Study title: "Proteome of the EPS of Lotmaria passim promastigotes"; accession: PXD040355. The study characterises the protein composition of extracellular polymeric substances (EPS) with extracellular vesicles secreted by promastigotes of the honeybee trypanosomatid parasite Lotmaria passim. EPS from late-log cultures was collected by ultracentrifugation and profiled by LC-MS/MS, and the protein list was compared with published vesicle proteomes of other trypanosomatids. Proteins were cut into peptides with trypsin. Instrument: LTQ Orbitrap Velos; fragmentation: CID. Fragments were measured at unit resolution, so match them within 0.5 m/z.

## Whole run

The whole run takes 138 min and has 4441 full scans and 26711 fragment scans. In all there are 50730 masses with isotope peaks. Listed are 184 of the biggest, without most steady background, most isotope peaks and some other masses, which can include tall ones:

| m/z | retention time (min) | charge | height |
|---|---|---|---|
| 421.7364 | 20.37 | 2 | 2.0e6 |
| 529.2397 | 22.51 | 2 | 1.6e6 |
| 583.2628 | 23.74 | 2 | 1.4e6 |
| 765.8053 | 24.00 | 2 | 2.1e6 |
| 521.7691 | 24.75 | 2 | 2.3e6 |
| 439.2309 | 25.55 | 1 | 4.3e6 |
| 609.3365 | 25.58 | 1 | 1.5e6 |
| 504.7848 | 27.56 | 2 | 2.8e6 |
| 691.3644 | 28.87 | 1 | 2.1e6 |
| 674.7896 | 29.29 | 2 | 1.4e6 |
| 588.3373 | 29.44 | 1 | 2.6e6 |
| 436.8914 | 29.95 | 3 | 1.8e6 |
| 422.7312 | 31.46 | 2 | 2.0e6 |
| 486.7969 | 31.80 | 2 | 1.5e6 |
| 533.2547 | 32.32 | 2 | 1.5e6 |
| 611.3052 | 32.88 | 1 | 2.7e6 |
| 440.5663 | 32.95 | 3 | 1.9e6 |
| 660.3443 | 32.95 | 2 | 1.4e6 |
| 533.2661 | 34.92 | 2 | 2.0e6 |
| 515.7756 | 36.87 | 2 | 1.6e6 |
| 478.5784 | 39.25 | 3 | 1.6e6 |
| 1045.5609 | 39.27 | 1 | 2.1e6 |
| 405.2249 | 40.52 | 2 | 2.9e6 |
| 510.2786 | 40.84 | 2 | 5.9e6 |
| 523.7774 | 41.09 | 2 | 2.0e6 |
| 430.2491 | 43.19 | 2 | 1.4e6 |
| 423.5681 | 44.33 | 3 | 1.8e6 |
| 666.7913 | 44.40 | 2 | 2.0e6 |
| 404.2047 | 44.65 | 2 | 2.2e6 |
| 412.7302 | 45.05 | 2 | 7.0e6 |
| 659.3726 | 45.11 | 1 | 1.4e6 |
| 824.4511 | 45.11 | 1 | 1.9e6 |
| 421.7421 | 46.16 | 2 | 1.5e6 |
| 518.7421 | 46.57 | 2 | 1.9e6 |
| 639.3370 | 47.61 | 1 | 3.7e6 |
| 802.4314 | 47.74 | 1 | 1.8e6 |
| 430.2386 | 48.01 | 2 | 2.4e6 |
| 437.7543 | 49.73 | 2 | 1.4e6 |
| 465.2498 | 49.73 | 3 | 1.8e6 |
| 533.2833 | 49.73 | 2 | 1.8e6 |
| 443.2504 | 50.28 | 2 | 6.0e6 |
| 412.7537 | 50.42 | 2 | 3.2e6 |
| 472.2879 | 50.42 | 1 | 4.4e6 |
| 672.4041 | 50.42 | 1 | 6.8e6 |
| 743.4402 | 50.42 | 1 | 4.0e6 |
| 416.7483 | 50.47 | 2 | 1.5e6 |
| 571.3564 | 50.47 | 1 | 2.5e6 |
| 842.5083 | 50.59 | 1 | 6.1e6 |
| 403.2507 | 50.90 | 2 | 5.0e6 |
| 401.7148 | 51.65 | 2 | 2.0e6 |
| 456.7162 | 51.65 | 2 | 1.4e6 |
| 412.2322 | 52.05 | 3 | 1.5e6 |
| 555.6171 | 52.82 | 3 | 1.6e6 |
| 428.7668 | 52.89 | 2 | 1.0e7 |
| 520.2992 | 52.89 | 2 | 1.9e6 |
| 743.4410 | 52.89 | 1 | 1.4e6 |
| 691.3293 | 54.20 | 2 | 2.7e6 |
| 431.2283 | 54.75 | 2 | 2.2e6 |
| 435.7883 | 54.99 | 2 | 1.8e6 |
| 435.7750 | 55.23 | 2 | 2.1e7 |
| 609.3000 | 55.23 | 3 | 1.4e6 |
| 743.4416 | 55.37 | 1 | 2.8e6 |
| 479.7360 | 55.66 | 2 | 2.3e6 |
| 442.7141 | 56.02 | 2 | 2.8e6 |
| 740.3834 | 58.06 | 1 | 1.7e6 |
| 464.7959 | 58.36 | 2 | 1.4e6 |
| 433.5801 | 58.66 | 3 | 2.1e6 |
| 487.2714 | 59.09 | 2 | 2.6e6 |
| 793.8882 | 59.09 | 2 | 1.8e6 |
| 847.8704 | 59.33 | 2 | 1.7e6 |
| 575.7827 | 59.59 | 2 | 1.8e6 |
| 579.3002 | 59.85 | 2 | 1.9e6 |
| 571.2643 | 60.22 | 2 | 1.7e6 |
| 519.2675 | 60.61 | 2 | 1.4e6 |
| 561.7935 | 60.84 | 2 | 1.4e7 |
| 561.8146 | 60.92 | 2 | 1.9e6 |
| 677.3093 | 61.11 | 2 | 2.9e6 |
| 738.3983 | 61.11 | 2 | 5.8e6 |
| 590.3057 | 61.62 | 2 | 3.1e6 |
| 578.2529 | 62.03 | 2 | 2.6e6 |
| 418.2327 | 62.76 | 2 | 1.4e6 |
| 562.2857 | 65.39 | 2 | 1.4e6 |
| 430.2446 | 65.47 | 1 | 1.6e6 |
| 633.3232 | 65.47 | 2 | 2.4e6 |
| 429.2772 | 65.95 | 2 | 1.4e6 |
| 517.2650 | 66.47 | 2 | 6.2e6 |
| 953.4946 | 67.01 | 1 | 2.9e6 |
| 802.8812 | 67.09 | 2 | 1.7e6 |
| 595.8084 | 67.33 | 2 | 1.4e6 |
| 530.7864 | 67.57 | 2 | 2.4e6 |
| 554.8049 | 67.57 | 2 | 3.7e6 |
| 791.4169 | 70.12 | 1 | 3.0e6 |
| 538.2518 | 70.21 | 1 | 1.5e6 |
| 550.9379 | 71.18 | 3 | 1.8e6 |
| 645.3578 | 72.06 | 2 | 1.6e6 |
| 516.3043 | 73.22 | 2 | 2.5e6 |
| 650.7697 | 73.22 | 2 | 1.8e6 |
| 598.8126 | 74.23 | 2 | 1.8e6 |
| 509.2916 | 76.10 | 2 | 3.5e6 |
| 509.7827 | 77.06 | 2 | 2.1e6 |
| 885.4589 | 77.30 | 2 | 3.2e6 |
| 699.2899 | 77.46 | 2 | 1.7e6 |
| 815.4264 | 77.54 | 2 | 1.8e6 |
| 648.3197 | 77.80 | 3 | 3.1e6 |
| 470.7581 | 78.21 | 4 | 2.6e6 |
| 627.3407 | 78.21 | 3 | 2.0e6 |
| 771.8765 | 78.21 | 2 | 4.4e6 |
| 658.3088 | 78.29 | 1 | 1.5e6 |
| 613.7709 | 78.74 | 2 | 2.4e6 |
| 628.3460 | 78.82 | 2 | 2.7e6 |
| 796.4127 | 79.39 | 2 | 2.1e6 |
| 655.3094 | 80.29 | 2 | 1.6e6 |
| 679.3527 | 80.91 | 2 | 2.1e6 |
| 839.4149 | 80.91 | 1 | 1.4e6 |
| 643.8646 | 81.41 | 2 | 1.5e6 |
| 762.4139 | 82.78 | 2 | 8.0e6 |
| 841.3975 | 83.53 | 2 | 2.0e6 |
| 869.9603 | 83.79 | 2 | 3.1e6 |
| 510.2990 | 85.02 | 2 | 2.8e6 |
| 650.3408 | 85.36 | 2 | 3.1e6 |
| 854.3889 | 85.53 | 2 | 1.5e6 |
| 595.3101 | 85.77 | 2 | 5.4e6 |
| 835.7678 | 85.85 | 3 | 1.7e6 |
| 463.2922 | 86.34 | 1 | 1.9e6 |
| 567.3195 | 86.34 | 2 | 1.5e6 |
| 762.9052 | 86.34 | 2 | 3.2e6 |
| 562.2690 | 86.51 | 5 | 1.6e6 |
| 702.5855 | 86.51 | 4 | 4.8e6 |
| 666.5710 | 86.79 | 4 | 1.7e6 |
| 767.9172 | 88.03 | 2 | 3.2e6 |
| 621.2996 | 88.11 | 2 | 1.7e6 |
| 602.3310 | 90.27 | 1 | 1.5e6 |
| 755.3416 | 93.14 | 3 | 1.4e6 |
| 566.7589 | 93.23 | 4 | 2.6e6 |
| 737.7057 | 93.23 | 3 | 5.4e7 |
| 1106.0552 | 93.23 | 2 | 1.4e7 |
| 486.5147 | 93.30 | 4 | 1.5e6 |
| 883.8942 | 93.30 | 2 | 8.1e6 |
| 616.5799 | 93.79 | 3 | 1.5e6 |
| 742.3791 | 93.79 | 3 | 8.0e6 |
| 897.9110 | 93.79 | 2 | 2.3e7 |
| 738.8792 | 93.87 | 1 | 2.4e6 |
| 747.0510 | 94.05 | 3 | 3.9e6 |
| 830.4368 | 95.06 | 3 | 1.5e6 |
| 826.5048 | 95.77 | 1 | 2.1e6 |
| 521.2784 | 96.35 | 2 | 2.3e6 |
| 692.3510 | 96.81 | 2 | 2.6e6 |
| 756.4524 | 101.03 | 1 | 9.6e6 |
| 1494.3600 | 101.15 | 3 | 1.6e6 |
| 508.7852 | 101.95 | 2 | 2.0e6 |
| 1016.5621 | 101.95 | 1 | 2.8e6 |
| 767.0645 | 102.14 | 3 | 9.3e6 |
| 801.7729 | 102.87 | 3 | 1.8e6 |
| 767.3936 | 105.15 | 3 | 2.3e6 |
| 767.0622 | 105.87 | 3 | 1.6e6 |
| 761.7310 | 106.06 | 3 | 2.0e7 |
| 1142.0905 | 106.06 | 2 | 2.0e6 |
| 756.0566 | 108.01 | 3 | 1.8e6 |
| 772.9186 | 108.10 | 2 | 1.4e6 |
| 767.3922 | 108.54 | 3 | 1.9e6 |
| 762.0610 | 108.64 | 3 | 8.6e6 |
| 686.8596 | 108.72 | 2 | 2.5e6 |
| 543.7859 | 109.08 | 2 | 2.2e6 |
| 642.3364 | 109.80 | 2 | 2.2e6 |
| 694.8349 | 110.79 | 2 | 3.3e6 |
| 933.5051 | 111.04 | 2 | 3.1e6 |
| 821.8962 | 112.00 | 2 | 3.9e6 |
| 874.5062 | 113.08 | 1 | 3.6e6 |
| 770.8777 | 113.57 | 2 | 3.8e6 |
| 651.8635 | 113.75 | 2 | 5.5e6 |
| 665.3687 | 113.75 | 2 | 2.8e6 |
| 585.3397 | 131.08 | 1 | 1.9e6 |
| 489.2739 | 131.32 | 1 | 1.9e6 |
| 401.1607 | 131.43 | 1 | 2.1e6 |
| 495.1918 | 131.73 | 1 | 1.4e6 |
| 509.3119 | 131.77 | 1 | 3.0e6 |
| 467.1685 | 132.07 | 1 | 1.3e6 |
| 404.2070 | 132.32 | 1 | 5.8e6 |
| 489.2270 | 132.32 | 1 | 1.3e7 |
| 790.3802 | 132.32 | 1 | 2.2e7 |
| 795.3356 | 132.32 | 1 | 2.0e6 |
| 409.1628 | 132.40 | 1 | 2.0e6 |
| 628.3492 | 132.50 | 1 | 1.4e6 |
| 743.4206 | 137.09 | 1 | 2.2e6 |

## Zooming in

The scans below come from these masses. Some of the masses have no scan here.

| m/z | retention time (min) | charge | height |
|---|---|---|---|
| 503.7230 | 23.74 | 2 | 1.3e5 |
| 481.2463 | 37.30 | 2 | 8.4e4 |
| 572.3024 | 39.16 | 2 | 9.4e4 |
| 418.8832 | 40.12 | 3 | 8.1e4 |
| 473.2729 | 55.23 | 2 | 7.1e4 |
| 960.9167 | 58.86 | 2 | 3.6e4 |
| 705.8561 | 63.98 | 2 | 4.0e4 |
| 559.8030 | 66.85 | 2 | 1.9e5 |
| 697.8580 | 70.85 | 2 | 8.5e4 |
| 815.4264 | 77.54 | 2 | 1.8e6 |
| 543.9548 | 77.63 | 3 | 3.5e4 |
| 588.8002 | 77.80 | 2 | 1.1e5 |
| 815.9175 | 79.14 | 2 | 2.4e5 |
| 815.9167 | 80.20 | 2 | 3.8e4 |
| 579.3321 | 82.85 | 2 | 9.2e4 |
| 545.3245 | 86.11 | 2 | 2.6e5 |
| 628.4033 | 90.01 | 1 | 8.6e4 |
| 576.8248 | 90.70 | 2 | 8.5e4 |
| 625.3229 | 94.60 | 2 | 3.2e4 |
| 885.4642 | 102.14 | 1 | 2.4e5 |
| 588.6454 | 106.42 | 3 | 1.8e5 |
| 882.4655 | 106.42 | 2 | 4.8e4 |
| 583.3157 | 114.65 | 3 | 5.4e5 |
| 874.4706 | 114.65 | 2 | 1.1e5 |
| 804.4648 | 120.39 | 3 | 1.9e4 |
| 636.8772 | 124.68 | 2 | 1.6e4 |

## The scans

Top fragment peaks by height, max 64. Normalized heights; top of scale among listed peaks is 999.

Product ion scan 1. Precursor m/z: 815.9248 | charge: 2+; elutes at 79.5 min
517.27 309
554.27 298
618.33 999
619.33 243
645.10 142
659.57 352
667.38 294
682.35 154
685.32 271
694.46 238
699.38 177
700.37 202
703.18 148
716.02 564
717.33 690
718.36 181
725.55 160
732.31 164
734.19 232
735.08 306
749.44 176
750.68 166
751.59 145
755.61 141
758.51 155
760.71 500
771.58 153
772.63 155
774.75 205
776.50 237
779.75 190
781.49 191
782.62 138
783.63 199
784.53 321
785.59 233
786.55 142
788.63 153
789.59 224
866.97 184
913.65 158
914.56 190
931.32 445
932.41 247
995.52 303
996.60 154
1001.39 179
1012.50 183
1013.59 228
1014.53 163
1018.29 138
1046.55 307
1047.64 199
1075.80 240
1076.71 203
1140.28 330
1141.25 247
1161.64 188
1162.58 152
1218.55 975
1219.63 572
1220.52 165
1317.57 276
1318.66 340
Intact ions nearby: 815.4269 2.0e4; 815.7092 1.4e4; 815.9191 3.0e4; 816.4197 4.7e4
Peaks accounted for:
y4 517.27
y5 618.33
y6 717.33
y8 931.32
y9 1046.55
y10 1161.64
y11 1218.55
y12 1317.57
y12++ 659.57
y13++ 716.02
b10 1012.50
b7-NH3 682.35
b7 or y6-H2O 699.38
y5 13C 619.33
y6 13C 718.36
y8 13C 932.41
y9 13C 1047.64
y10 13C 1162.58
y11 13C 1219.63
Candidates, best first:
- AQIVGDDLTVTNVER isolated at M+1 0.80
- AQ[Deamidated]IVGDDLTVTNVER 0.10
The 1 Da shift has two readings: isotope or deamidation.

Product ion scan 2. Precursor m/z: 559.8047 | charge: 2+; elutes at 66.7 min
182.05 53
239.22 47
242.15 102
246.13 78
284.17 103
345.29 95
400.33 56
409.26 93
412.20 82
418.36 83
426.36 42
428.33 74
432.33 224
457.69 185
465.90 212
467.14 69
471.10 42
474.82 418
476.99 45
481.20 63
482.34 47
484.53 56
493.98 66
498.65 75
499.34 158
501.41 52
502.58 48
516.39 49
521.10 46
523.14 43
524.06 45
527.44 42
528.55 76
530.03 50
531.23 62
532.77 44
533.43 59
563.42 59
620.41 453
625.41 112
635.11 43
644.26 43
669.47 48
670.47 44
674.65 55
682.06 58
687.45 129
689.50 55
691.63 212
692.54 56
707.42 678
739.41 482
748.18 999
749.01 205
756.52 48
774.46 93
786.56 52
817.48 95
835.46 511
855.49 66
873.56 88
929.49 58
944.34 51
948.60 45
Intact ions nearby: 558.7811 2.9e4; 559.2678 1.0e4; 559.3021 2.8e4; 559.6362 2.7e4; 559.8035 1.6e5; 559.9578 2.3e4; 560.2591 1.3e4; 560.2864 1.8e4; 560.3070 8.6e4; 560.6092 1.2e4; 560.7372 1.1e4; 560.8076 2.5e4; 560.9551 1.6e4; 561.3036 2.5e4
Peaks accounted for:
y2 246.13
y3 345.29
y4 432.33
y5 563.42
y6 620.41
y7 707.42
y8 835.46
y8++ 418.36
y9 948.60
y9++ 474.82
b3 284.17
b4 412.20
b5 499.34
b7 687.45
b8 774.46
b9 873.56
y7-H2O 689.50
y8-H2O 817.48
y8-H2O++ 409.26
y9-H2O++ 465.90
b7-H2O 669.47
b8-H2O 756.52
b9-H2O 855.49
Candidates, best first:
- GLIQSGMSVAR 0.99

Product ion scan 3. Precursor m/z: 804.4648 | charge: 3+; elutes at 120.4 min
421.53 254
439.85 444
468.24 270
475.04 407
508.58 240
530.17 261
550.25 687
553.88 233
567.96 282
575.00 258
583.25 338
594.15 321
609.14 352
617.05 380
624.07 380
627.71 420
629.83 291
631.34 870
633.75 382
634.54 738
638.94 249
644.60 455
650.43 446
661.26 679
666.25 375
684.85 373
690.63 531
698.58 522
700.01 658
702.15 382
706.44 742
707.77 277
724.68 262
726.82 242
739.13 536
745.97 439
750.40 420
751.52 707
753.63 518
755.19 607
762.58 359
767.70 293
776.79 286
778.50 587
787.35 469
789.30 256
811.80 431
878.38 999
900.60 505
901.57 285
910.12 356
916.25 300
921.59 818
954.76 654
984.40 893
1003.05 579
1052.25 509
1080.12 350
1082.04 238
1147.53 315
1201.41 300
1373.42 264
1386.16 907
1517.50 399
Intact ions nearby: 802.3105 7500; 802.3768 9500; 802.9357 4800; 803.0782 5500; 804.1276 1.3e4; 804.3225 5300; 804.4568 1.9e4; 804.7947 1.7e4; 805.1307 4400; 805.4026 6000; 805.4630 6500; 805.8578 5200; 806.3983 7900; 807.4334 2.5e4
Peaks accounted for:
y7 751.52
y13++ 739.13
y14++ 787.35
b12++ 575.00
b20+++ 684.85
Candidates, best first:
- DAQGVAVPVPDVVQKRALAHLAR isolated at M+1 0.40

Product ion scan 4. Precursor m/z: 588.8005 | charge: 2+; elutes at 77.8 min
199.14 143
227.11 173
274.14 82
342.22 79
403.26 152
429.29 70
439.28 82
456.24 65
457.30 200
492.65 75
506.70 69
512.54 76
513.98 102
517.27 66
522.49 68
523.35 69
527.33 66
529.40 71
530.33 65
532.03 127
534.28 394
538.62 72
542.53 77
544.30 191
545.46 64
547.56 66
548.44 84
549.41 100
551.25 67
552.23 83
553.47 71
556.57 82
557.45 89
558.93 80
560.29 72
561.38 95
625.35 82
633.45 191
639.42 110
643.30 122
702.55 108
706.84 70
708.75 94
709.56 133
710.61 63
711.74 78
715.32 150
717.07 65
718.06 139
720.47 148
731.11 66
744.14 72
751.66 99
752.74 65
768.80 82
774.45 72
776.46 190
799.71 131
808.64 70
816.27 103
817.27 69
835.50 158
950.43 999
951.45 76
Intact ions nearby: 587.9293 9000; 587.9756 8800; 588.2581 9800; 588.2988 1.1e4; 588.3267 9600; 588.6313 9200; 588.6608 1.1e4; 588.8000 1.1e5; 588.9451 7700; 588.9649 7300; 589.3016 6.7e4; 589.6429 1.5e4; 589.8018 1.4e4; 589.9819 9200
Peaks accounted for:
y2 274.14
y3 403.26
y4 534.28
y5 633.45
y6 720.47
y7 835.50
y8 950.43
b2 227.11
b3 342.22
b4 457.30
b5 544.30
b6 643.30
b7 774.45
y4-NH3 517.27
b4-H2O 439.28
b6-H2O 625.35
a2 199.14
a4 429.29
b5 13C 545.46
y8 13C 951.45
Candidates, best first:
- LLDDSVMEVR 0.99

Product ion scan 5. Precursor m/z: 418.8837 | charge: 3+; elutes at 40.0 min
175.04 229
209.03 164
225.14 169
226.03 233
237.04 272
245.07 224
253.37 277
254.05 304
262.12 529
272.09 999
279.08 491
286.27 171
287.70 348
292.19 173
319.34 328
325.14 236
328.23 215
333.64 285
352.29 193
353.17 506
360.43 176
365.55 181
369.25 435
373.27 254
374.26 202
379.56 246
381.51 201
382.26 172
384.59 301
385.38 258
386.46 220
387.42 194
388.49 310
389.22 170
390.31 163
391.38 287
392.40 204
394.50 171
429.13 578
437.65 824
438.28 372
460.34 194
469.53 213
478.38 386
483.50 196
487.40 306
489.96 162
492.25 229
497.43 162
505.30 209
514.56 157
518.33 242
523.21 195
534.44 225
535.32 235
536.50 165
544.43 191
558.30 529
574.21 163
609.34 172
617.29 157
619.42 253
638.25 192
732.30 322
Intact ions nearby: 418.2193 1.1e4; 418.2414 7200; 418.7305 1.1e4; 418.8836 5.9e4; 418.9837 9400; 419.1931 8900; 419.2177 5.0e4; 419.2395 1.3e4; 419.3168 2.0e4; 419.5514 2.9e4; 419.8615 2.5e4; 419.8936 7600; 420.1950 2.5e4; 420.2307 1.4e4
Peaks accounted for:
y1 175.04
y2 272.09
y4 523.21
y5 638.25
y6++ 369.25
y7++ 437.65
y8++ 487.40
b5 518.33
b6 617.29
b7 732.30
b9++ 492.25
y4-H2O 505.30
a3 254.05
Candidates, best first:
- [Gln->pyro-Glu]-QGLVHVDNHPR 0.98

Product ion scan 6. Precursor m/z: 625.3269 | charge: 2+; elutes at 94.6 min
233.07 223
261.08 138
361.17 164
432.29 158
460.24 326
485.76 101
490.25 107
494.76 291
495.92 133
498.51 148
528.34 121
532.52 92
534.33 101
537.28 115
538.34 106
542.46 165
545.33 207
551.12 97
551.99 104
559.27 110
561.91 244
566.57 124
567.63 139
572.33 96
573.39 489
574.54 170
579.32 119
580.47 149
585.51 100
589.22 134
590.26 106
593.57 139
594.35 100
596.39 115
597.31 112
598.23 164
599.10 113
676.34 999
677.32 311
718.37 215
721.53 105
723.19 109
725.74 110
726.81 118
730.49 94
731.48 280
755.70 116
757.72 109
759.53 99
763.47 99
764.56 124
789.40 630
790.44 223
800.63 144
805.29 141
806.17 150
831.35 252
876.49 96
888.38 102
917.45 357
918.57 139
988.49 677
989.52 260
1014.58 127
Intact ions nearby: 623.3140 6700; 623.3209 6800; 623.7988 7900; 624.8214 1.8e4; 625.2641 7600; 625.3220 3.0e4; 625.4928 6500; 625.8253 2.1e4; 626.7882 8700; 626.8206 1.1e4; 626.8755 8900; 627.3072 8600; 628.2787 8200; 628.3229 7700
Peaks accounted for:
y2 361.17
y3 490.25
y5 676.34
y6 789.40
y8 917.45
y9 988.49
y9++ 494.76
b2 261.08
b5 460.24
b6 573.39
b9 888.38
b6 13C 574.54
y5 13C 677.32
y6 13C 790.44
y8 13C 918.57
y9 13C 989.52
Candidates, best first:
- FLAGAIGEEWR isolated at M+1 0.99

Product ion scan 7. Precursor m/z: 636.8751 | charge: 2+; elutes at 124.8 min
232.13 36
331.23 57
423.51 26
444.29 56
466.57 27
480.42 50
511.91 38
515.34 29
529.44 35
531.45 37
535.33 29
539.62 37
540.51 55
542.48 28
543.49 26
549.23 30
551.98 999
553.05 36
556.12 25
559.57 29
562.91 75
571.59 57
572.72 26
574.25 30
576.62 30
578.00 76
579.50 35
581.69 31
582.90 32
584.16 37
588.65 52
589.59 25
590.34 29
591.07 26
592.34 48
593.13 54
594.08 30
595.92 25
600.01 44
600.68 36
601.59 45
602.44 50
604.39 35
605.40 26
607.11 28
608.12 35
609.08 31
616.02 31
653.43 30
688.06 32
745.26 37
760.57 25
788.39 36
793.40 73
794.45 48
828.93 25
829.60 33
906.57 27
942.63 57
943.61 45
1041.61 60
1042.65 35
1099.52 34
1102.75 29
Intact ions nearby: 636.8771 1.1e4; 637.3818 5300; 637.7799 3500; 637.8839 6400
Peaks accounted for:
y2 232.13
y3 331.23
y4 444.29
y6 793.40
y7 906.57
y9++ 551.98
b5 480.42
b7 829.60
b8 942.63
b9 1041.61
y6 13C 794.45
b9 13C 1042.65
Candidates, best first:
- GLPVLYWLVGR 0.98

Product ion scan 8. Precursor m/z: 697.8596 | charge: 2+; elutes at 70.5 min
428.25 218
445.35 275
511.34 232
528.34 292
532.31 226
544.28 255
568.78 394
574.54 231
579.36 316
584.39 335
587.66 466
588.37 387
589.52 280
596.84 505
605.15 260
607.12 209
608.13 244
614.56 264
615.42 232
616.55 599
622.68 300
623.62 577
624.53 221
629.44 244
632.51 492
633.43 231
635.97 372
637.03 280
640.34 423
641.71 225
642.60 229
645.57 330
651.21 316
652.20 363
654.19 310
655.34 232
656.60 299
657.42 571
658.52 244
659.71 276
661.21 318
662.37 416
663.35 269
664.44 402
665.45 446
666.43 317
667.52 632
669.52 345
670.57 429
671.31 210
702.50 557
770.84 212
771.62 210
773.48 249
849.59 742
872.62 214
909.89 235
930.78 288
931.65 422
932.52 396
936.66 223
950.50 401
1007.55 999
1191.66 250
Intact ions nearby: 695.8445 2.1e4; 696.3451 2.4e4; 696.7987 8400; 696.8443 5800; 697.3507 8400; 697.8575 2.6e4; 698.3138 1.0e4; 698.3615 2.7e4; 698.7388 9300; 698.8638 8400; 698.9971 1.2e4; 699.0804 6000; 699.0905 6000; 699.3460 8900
Peaks accounted for:
y5 544.28
y6 645.57
y7 702.50
y8 849.59
y10 1007.55
y12++ 596.84
y13++ 632.51
b12 1191.66
b5-NH3 428.25
b6-H2O 528.34
y4 or b5 445.35
y9 or b10 950.50
Candidates, best first:
- MAGQGTFGTVQLGK 0.99

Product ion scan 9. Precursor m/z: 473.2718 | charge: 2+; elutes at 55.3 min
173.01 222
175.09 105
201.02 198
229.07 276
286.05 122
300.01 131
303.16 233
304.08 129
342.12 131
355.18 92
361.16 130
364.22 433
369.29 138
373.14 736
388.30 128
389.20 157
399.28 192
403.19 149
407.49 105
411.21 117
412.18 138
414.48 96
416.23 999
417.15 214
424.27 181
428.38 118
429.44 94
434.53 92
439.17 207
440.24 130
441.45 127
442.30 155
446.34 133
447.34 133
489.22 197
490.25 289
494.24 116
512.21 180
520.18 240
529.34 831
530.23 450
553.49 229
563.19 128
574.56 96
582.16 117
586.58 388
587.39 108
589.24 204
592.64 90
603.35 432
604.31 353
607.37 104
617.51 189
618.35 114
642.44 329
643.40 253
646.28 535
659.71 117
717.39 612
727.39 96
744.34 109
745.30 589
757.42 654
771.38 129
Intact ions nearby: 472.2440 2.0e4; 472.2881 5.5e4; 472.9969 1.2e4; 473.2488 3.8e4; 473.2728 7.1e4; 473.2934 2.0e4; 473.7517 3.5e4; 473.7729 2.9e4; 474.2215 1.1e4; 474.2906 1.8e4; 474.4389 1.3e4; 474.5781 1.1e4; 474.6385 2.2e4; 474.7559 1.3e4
Peaks accounted for:
y1 175.09
y2 303.16
y3 416.23
y4 529.34
y5 642.44
y6 757.42
b3 304.08
b7 771.38
b3-H2O 286.05
b5-H2O 512.21
Candidates, best first:
- STDLLIQR 0.99

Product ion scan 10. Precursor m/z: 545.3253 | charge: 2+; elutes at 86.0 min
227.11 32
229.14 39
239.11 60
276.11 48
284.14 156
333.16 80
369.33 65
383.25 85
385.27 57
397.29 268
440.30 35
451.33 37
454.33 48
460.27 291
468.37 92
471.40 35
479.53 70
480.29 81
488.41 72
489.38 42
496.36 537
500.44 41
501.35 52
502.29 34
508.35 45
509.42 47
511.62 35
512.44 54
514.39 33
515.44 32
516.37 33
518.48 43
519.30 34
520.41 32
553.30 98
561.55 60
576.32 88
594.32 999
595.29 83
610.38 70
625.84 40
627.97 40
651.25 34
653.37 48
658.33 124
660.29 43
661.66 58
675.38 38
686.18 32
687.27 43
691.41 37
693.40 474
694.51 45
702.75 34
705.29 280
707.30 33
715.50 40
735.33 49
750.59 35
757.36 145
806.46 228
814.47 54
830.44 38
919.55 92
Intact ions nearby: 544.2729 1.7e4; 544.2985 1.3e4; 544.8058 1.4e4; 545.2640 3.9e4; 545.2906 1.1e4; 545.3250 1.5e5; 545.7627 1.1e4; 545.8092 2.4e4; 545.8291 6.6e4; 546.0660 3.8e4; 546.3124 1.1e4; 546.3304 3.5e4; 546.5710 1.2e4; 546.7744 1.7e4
Peaks accounted for:
y2 276.11
y3 333.16
y4 480.29
y6 594.32
y7 693.40
y8 806.46
y9 919.55
y9++ 460.27
b3 284.14
b4 397.29
b5 496.36
b6 553.30
b7 610.38
b8 757.36
b9 814.47
y6-H2O 576.32
y7-H2O 675.38
a4 369.33
a5 468.37
y6 13C 595.29
y7 13C 694.51
Candidates, best first:
- AVILVGGFGTR 0.99

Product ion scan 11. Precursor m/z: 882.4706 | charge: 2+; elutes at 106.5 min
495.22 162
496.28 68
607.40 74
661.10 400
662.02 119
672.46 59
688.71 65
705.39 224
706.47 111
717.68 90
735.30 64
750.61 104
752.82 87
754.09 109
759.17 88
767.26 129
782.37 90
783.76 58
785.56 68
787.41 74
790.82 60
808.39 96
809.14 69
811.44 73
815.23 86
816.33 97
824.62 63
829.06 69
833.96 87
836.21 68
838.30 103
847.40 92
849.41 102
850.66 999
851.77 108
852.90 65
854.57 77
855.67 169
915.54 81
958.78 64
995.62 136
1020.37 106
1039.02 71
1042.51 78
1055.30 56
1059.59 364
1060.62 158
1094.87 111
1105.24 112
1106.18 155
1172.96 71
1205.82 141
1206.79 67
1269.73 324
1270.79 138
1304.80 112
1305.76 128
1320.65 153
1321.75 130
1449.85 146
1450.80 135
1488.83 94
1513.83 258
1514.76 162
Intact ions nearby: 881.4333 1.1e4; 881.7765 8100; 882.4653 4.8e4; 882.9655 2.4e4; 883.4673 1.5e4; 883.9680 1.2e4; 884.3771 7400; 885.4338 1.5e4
Peaks accounted for:
y7 849.41
y9 1059.59
y11 1269.73
y13 1513.83
b4 495.22
b6 705.39
b8 915.54
b11 1304.80
b13 1488.83
y9-NH3 1042.51
b4 13C 496.28
b6 13C 706.47
y9 13C 1060.62
y11 13C 1270.79
y13 13C 1514.76
Candidates, best first:
- HIDEPLPILM[Oxidation]EAIEK 0.99

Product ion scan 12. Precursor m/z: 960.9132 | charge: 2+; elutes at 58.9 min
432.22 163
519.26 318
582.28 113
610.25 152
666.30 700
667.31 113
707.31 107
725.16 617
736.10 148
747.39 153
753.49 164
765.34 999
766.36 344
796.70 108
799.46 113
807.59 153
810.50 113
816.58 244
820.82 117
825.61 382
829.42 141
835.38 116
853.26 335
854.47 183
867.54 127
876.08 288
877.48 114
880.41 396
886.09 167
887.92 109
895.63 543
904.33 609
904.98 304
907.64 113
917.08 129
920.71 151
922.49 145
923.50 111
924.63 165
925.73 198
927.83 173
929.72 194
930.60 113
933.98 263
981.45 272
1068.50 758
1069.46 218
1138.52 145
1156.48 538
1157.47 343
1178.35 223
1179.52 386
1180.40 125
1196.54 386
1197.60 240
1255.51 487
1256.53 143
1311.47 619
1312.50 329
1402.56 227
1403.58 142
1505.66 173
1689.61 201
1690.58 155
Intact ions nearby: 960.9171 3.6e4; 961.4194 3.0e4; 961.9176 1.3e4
Peaks accounted for:
y4 432.22
y5 519.26
y6 666.30
y7 765.34
y8 880.41
y9 981.45
y10 1068.50
y11 1196.54
y12 1311.47
y14 1505.66
y14++ 753.49
y16++ 825.61
y17++ 876.08
y18++ 904.33
b7 610.25
b9 853.26
b12 1156.48
b13 1255.51
b14 1402.56
b17 1689.61
y7-H2O 747.39
y11-NH3 1179.52
b8-H2O 707.31
b9-H2O 835.38
b12-H2O 1138.52
a7 582.28
b8 or y13++ 725.16
y6 13C 667.31
y7 13C 766.36
y10 13C 1069.46
b12 13C 1157.47
y11-NH3 13C 1180.40
y11 13C 1197.60
b13 13C 1256.53
y12 13C 1312.50
b14 13C 1403.58
b17 13C 1690.58
Candidates, best first:
- [Acetyl]-AGTGSGHDQSTDVFSAEGR 0.99

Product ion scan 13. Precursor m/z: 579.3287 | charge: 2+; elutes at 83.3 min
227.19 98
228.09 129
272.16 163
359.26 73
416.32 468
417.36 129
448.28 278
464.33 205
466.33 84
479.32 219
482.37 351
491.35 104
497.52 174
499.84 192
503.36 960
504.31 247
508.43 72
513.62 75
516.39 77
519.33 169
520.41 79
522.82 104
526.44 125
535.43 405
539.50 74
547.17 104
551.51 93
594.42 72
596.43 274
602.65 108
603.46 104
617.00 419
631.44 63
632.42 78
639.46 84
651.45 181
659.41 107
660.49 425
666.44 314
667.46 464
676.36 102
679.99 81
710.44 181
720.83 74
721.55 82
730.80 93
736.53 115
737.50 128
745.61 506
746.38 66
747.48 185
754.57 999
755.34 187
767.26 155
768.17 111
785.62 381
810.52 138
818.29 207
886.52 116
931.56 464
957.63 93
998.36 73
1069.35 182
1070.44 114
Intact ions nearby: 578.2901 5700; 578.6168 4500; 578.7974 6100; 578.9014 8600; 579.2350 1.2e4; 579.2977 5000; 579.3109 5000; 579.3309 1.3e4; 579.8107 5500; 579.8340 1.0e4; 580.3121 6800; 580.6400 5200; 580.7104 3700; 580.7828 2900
Peaks accounted for:
y4 448.28
y5 519.33
y6 632.42
y7 747.48
y8 818.29
y9 931.56
y9++ 466.33
y10++ 522.82
b2 227.19
b5 526.44
b6 639.46
b7 710.44
b5-H2O 508.43
y5 13C 520.41
Candidates, best first:
- IILADLAGSER 0.90

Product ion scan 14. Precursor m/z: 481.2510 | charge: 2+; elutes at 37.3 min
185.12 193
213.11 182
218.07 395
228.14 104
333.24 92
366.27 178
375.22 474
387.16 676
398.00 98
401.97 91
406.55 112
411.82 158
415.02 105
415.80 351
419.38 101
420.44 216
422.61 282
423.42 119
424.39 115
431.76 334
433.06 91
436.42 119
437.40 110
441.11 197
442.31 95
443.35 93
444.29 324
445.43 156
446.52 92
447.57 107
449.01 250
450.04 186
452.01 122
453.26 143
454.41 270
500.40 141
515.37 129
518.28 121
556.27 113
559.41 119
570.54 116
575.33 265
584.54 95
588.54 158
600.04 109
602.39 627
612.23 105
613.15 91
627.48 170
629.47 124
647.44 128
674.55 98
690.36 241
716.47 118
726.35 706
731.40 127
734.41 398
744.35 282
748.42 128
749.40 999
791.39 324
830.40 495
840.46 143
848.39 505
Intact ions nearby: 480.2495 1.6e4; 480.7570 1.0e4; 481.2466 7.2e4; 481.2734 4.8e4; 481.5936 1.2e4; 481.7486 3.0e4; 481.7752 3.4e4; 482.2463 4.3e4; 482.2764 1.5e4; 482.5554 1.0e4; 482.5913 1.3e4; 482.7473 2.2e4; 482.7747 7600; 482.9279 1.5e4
Peaks accounted for:
y2 218.07
y3 333.24
y5 575.33
y6 690.36
y7 791.39
y8 848.39
b4 387.16
b7 744.35
b7-H2O 726.35
Candidates, best first:
- IGTDIEDAK 0.90

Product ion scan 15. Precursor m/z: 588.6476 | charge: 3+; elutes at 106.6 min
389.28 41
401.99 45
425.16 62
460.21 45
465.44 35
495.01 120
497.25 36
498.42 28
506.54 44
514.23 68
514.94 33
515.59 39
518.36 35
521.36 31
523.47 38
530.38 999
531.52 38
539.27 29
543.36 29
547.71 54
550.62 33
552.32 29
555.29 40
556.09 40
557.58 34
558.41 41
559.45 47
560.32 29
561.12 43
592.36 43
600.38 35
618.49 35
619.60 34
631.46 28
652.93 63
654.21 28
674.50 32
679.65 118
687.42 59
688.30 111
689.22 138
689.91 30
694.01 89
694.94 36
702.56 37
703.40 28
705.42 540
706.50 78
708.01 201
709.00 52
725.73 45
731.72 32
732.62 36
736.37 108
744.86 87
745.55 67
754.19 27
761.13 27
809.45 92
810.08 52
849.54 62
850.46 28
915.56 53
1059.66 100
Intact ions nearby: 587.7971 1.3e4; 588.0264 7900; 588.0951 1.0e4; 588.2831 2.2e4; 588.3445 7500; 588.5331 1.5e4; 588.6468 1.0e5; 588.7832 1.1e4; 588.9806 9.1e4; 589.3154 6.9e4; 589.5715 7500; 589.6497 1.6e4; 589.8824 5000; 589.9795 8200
Same neutral mass as scan 11, in a different charge state and at about the same time. Shared peaks include that scan's b6, b8, y7 and y9.
Peaks accounted for:
y3 389.28
y6 736.37
y7 849.54
y9 1059.66
y9++ 530.38
b5 592.36
b6 705.42
b8 915.56
b11++ 652.93
b12++ 688.30
b13++ 744.86
b14++ 809.45
b6-H2O 687.42
b12-H2O++ 679.65
b6 13C 706.50
y7 13C 850.46
Candidates, best first:
- HIDEPLPILM[Oxidation]EAIEK 0.99

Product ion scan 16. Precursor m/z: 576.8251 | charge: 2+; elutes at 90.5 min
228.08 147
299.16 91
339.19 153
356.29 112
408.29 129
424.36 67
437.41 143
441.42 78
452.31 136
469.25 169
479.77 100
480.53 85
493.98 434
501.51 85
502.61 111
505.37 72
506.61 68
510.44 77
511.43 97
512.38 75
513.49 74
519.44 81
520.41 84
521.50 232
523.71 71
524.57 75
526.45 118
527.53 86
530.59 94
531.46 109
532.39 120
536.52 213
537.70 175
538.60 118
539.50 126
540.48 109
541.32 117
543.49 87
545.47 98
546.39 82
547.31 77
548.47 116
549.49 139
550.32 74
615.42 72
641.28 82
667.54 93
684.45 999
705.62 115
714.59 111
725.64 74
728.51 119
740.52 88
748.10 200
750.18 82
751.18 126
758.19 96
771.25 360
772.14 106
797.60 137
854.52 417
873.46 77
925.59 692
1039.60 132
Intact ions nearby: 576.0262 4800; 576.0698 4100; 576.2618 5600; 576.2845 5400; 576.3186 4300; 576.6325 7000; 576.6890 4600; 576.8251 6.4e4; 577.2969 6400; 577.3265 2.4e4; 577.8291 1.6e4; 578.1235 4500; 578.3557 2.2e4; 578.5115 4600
Peaks accounted for:
y3 408.29
y4 521.50
y5 684.45
y6 797.60
y7 854.52
y8 925.59
y9 1039.60
y9++ 520.41
b2 228.08
b3 299.16
b4 356.29
b5 469.25
b4-NH3 339.19
b5-NH3 452.31
b6-NH3 615.42
b7-NH3 728.51
a5 441.42
Candidates, best first:
- INAGIYIFNK 0.99

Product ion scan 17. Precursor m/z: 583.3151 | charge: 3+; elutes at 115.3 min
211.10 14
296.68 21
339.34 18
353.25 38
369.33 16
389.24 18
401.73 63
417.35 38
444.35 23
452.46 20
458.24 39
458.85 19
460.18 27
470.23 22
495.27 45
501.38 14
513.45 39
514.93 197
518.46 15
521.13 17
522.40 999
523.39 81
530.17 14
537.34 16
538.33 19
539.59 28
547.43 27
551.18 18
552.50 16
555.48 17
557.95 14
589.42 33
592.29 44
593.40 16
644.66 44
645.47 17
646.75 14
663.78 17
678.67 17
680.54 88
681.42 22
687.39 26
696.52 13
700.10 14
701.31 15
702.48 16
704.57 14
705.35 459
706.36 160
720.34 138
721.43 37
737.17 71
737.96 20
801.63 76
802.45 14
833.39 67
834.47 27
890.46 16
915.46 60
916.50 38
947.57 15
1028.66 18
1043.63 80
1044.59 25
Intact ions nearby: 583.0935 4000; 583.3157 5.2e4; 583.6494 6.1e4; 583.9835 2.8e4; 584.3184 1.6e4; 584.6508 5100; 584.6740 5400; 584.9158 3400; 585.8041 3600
Relative to scan 15, the neutral mass is about 16.00 Da lighter. The peaks in common include scan 15's b5, b6 and b8. Shifted by that mass, divided by the ion's charge: scan 15's b12++ to 680.54, b14++ to 801.63, y6 to 720.34, y7 to 833.39, y9 to 1043.63.
Peaks accounted for:
y4 460.18
y5 589.42
y6 720.34
y7 833.39
y7++ 417.35
y9 1043.63
y9++ 522.40
b4 495.27
b5 592.29
b5++ 296.68
b6 705.35
b6++ 353.25
b7++ 401.73
b8 915.46
b8++ 458.24
b9++ 514.93
b12++ 680.54
b14++ 801.63
b6-H2O 687.39
b5 13C 593.40
b6 13C 706.36
y6 13C 721.43
y7 13C 834.47
b8 13C 916.50
y9 13C 1044.59
Candidates, best first:
- HIDEPLPILMEAIEK 0.99

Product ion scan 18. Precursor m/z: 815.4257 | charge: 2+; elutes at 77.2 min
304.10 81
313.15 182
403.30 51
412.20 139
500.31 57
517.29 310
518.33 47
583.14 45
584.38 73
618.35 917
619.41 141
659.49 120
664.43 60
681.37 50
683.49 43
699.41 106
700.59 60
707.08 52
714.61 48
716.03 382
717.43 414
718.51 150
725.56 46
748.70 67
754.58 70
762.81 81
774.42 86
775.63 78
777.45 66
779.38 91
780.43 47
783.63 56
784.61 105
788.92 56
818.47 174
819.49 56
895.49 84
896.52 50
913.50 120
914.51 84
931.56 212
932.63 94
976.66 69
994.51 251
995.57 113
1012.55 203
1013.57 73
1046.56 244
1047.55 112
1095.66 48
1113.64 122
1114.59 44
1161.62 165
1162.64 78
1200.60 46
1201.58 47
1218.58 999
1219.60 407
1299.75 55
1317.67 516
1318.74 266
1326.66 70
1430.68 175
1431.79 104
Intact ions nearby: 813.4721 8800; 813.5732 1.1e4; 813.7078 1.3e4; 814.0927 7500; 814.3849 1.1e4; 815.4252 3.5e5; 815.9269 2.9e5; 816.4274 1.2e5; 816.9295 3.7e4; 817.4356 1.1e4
Peaks accounted for:
y2 304.10
y3 403.30
y4 517.29
y5 618.35
y6 717.43
y7 818.47
y8 931.56
y9 1046.56
y10 1161.62
y11 1218.58
y12 1317.67
y12++ 659.49
y13 1430.68
y13++ 716.03
b3 313.15
b4 412.20
b6 584.38
b9 913.50
b10 1012.55
b11 1113.64
b13 1326.66
y4-NH3 500.31
y11-H2O 1200.60
y11-NH3 1201.58
y12-H2O 1299.75
b7-H2O 681.37
b9-H2O 895.49
b10-H2O 994.51
b11-H2O 1095.66
b7 or y6-H2O 699.41
y4 13C 518.33
y5 13C 619.41
y6 13C 718.51
y7 13C 819.49
y8 13C 932.63
b10 13C 1013.57
y9 13C 1047.55
b11 13C 1114.59
y10 13C 1162.64
y11 13C 1219.60
y12 13C 1318.74
y13 13C 1431.79
Candidates, best first:
- AQIVGDDLTVTNVER 0.99

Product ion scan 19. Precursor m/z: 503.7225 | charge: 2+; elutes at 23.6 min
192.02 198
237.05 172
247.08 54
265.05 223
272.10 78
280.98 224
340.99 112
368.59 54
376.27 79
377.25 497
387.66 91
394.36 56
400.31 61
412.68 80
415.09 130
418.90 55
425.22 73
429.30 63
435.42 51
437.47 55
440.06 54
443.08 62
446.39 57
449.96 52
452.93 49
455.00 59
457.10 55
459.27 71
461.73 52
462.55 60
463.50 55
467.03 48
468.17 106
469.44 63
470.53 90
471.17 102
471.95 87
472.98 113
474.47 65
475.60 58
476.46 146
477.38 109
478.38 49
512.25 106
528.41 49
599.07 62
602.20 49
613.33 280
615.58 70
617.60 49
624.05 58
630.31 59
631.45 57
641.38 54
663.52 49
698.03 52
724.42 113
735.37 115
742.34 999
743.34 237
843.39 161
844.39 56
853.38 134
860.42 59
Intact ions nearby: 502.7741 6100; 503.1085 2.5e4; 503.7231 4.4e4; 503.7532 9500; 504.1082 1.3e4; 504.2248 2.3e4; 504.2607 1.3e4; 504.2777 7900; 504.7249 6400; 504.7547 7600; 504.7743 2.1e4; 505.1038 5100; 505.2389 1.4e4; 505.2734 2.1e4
Peaks accounted for:
y3 425.22
y4 512.25
y5 613.33
y6 742.34
y7 843.39
b2 265.05
b7 860.42
y6-H2O 724.42
b2-H2O 247.08
a2 237.05
y6 13C 743.34
y7 13C 844.39
Candidates, best first:
- YTETSYDK 0.99

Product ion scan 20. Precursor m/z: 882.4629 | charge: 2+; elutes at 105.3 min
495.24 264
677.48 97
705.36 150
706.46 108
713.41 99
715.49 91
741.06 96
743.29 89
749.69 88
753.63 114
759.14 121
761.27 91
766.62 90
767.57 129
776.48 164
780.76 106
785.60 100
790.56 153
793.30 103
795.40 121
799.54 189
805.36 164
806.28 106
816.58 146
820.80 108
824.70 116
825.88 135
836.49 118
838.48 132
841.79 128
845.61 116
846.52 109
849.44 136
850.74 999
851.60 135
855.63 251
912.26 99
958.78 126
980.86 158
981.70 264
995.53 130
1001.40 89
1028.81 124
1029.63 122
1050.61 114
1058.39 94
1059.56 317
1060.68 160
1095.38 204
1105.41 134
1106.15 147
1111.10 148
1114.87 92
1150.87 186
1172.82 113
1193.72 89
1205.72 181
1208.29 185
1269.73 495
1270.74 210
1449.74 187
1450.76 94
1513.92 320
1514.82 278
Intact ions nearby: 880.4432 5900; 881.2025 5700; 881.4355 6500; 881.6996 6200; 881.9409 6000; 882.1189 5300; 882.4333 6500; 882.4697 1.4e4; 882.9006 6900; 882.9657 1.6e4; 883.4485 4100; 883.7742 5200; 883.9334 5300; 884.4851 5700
Same neutral mass as scan 15, in a different charge state. Recurring here: scan 15's b6, y7 and y9.
Peaks accounted for:
y7 849.44
y9 1059.56
y11 1269.73
y13 1513.92
b4 495.24
b6 705.36
y9 13C 1060.68
y11 13C 1270.74
y13 13C 1514.82
Candidates, best first:
- HIDEPLPILM[Oxidation]EAIEK 0.90

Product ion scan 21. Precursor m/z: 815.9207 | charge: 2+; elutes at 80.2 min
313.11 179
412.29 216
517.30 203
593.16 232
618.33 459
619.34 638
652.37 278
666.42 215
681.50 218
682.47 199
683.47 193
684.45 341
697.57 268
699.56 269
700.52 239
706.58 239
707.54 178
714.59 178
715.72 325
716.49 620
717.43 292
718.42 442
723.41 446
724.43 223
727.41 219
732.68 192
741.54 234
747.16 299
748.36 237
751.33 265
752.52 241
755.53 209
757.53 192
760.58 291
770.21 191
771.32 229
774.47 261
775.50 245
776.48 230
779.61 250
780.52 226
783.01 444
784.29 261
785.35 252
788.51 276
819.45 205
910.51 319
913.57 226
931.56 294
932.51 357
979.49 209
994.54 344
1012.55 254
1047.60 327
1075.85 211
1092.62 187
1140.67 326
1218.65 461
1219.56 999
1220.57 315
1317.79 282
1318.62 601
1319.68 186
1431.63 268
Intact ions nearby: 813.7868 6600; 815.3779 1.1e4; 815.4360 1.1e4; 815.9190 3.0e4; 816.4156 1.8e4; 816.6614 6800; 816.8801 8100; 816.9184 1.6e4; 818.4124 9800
Against scan 18, this peptide measures about 0.99 Da heavier. Recurring here: scan 18's b3, b4, b9, b10 and y13++.
Peaks accounted for:
y5 619.34
y6 718.42
y7 819.45
y8 932.51
y9 1047.60
y11 1219.56
y12 1318.62
y13 1431.63
y13++ 716.49
b3 313.11
b4 412.29
b9 913.57
b10 1012.55
b10-H2O 994.54
y11 13C 1220.57
y12 13C 1319.68
Candidates, best first:
- AQIVGDDLTVTN[Deamidated]VER 0.80

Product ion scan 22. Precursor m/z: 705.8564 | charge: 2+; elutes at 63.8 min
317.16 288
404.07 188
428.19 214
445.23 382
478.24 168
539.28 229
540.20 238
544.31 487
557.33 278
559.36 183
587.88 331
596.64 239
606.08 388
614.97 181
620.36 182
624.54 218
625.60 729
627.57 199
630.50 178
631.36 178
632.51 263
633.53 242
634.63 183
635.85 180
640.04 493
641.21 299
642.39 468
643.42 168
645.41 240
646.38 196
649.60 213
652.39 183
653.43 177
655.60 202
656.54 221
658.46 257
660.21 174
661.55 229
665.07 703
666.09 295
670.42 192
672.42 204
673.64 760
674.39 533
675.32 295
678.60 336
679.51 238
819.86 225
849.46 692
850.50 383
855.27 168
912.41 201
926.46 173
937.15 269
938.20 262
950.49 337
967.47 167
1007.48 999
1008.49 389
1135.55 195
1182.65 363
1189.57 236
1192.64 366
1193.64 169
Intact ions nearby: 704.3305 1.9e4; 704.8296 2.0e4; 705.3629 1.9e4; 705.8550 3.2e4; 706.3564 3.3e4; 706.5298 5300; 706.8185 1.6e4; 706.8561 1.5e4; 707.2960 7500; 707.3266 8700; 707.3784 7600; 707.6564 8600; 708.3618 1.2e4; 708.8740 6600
Relative to scan 8, the neutral mass is about 15.99 Da heavier. Recurring here: scan 8's y5, y6, y8, y10 and y13++.
Peaks accounted for:
y3 317.16
y4 445.23
y5 544.31
y6 645.41
y8 849.46
y9 950.49
y10 1007.48
y11 1135.55
y12 1192.64
y13++ 632.51
b4 404.07
y4-NH3 428.19
b12-H2O 1189.57
y8 13C 850.50
y10 13C 1008.49
y12 13C 1193.64
Candidates, best first:
- M[Oxidation]AGQGTFGTVQLGK 0.99

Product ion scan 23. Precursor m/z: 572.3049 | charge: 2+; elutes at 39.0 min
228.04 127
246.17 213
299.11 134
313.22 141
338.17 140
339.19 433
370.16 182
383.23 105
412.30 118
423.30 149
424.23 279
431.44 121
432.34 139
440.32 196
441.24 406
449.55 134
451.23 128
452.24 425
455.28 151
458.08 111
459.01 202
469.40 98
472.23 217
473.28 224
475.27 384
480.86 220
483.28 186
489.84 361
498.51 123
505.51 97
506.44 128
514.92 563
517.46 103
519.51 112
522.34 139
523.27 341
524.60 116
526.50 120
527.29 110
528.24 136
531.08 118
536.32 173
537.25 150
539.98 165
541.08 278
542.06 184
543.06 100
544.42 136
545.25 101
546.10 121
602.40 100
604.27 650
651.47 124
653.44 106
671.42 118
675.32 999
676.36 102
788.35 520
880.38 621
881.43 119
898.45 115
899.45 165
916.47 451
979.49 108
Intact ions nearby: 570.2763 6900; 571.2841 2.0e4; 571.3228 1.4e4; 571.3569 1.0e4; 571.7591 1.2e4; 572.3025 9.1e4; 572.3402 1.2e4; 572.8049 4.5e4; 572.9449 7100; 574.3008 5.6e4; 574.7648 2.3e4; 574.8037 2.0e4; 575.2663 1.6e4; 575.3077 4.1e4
Peaks accounted for:
y2 246.17
y4 475.27
y5 604.27
y6 675.32
y7 788.35
y8 916.47
b2 228.04
b4 469.40
b8 898.45
y8-NH3 899.45
b3-NH3 339.19
b4-H2O 451.23
b4-NH3 452.24
b5-H2O 522.34
b5-NH3 523.27
b8-H2O 880.38
b9-H2O 979.49
a4 441.24
b3-H2O or y6++ 338.17
y6 13C 676.36
Candidates, best first:
- QVQLAENDVK 0.99

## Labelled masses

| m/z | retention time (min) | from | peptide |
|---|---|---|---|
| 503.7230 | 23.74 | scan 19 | YTETSYDK |
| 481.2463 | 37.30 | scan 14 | IGTDIEDAK |
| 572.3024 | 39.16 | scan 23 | QVQLAENDVK |
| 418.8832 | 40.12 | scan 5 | [Gln->pyro-Glu]-QGLVHVDNHPR |
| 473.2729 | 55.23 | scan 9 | STDLLIQR |
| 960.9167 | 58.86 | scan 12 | [Acetyl]-AGTGSGHDQSTDVFSAEGR |
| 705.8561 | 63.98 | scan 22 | M[Oxidation]AGQGTFGTVQLGK |
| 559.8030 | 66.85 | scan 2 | GLIQSGMSVAR |
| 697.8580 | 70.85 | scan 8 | MAGQGTFGTVQLGK |
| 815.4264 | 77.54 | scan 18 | AQIVGDDLTVTNVER |
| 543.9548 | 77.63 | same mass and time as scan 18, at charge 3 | AQIVGDDLTVTNVER |
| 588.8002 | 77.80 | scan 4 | LLDDSVMEVR |
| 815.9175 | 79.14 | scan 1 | AQIVGDDLTVTNVER isolated at M+1 (uncertain) |
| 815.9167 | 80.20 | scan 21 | AQIVGDDLTVTN[Deamidated]VER (uncertain) |
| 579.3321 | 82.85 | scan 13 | IILADLAGSER |
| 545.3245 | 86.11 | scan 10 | AVILVGGFGTR |
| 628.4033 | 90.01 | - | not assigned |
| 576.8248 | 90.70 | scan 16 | INAGIYIFNK |
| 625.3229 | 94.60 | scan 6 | FLAGAIGEEWR isolated at M+1 |
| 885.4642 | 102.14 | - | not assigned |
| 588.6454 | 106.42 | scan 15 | HIDEPLPILM[Oxidation]EAIEK |
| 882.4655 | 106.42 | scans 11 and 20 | HIDEPLPILM[Oxidation]EAIEK |
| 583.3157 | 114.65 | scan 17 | HIDEPLPILMEAIEK |
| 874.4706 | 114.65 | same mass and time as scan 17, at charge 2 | HIDEPLPILMEAIEK |
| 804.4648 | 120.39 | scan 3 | DAQGVAVPVPDVVQKRALAHLAR isolated at M+1 (only a guess) |
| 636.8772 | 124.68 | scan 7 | GLPVLYWLVGR |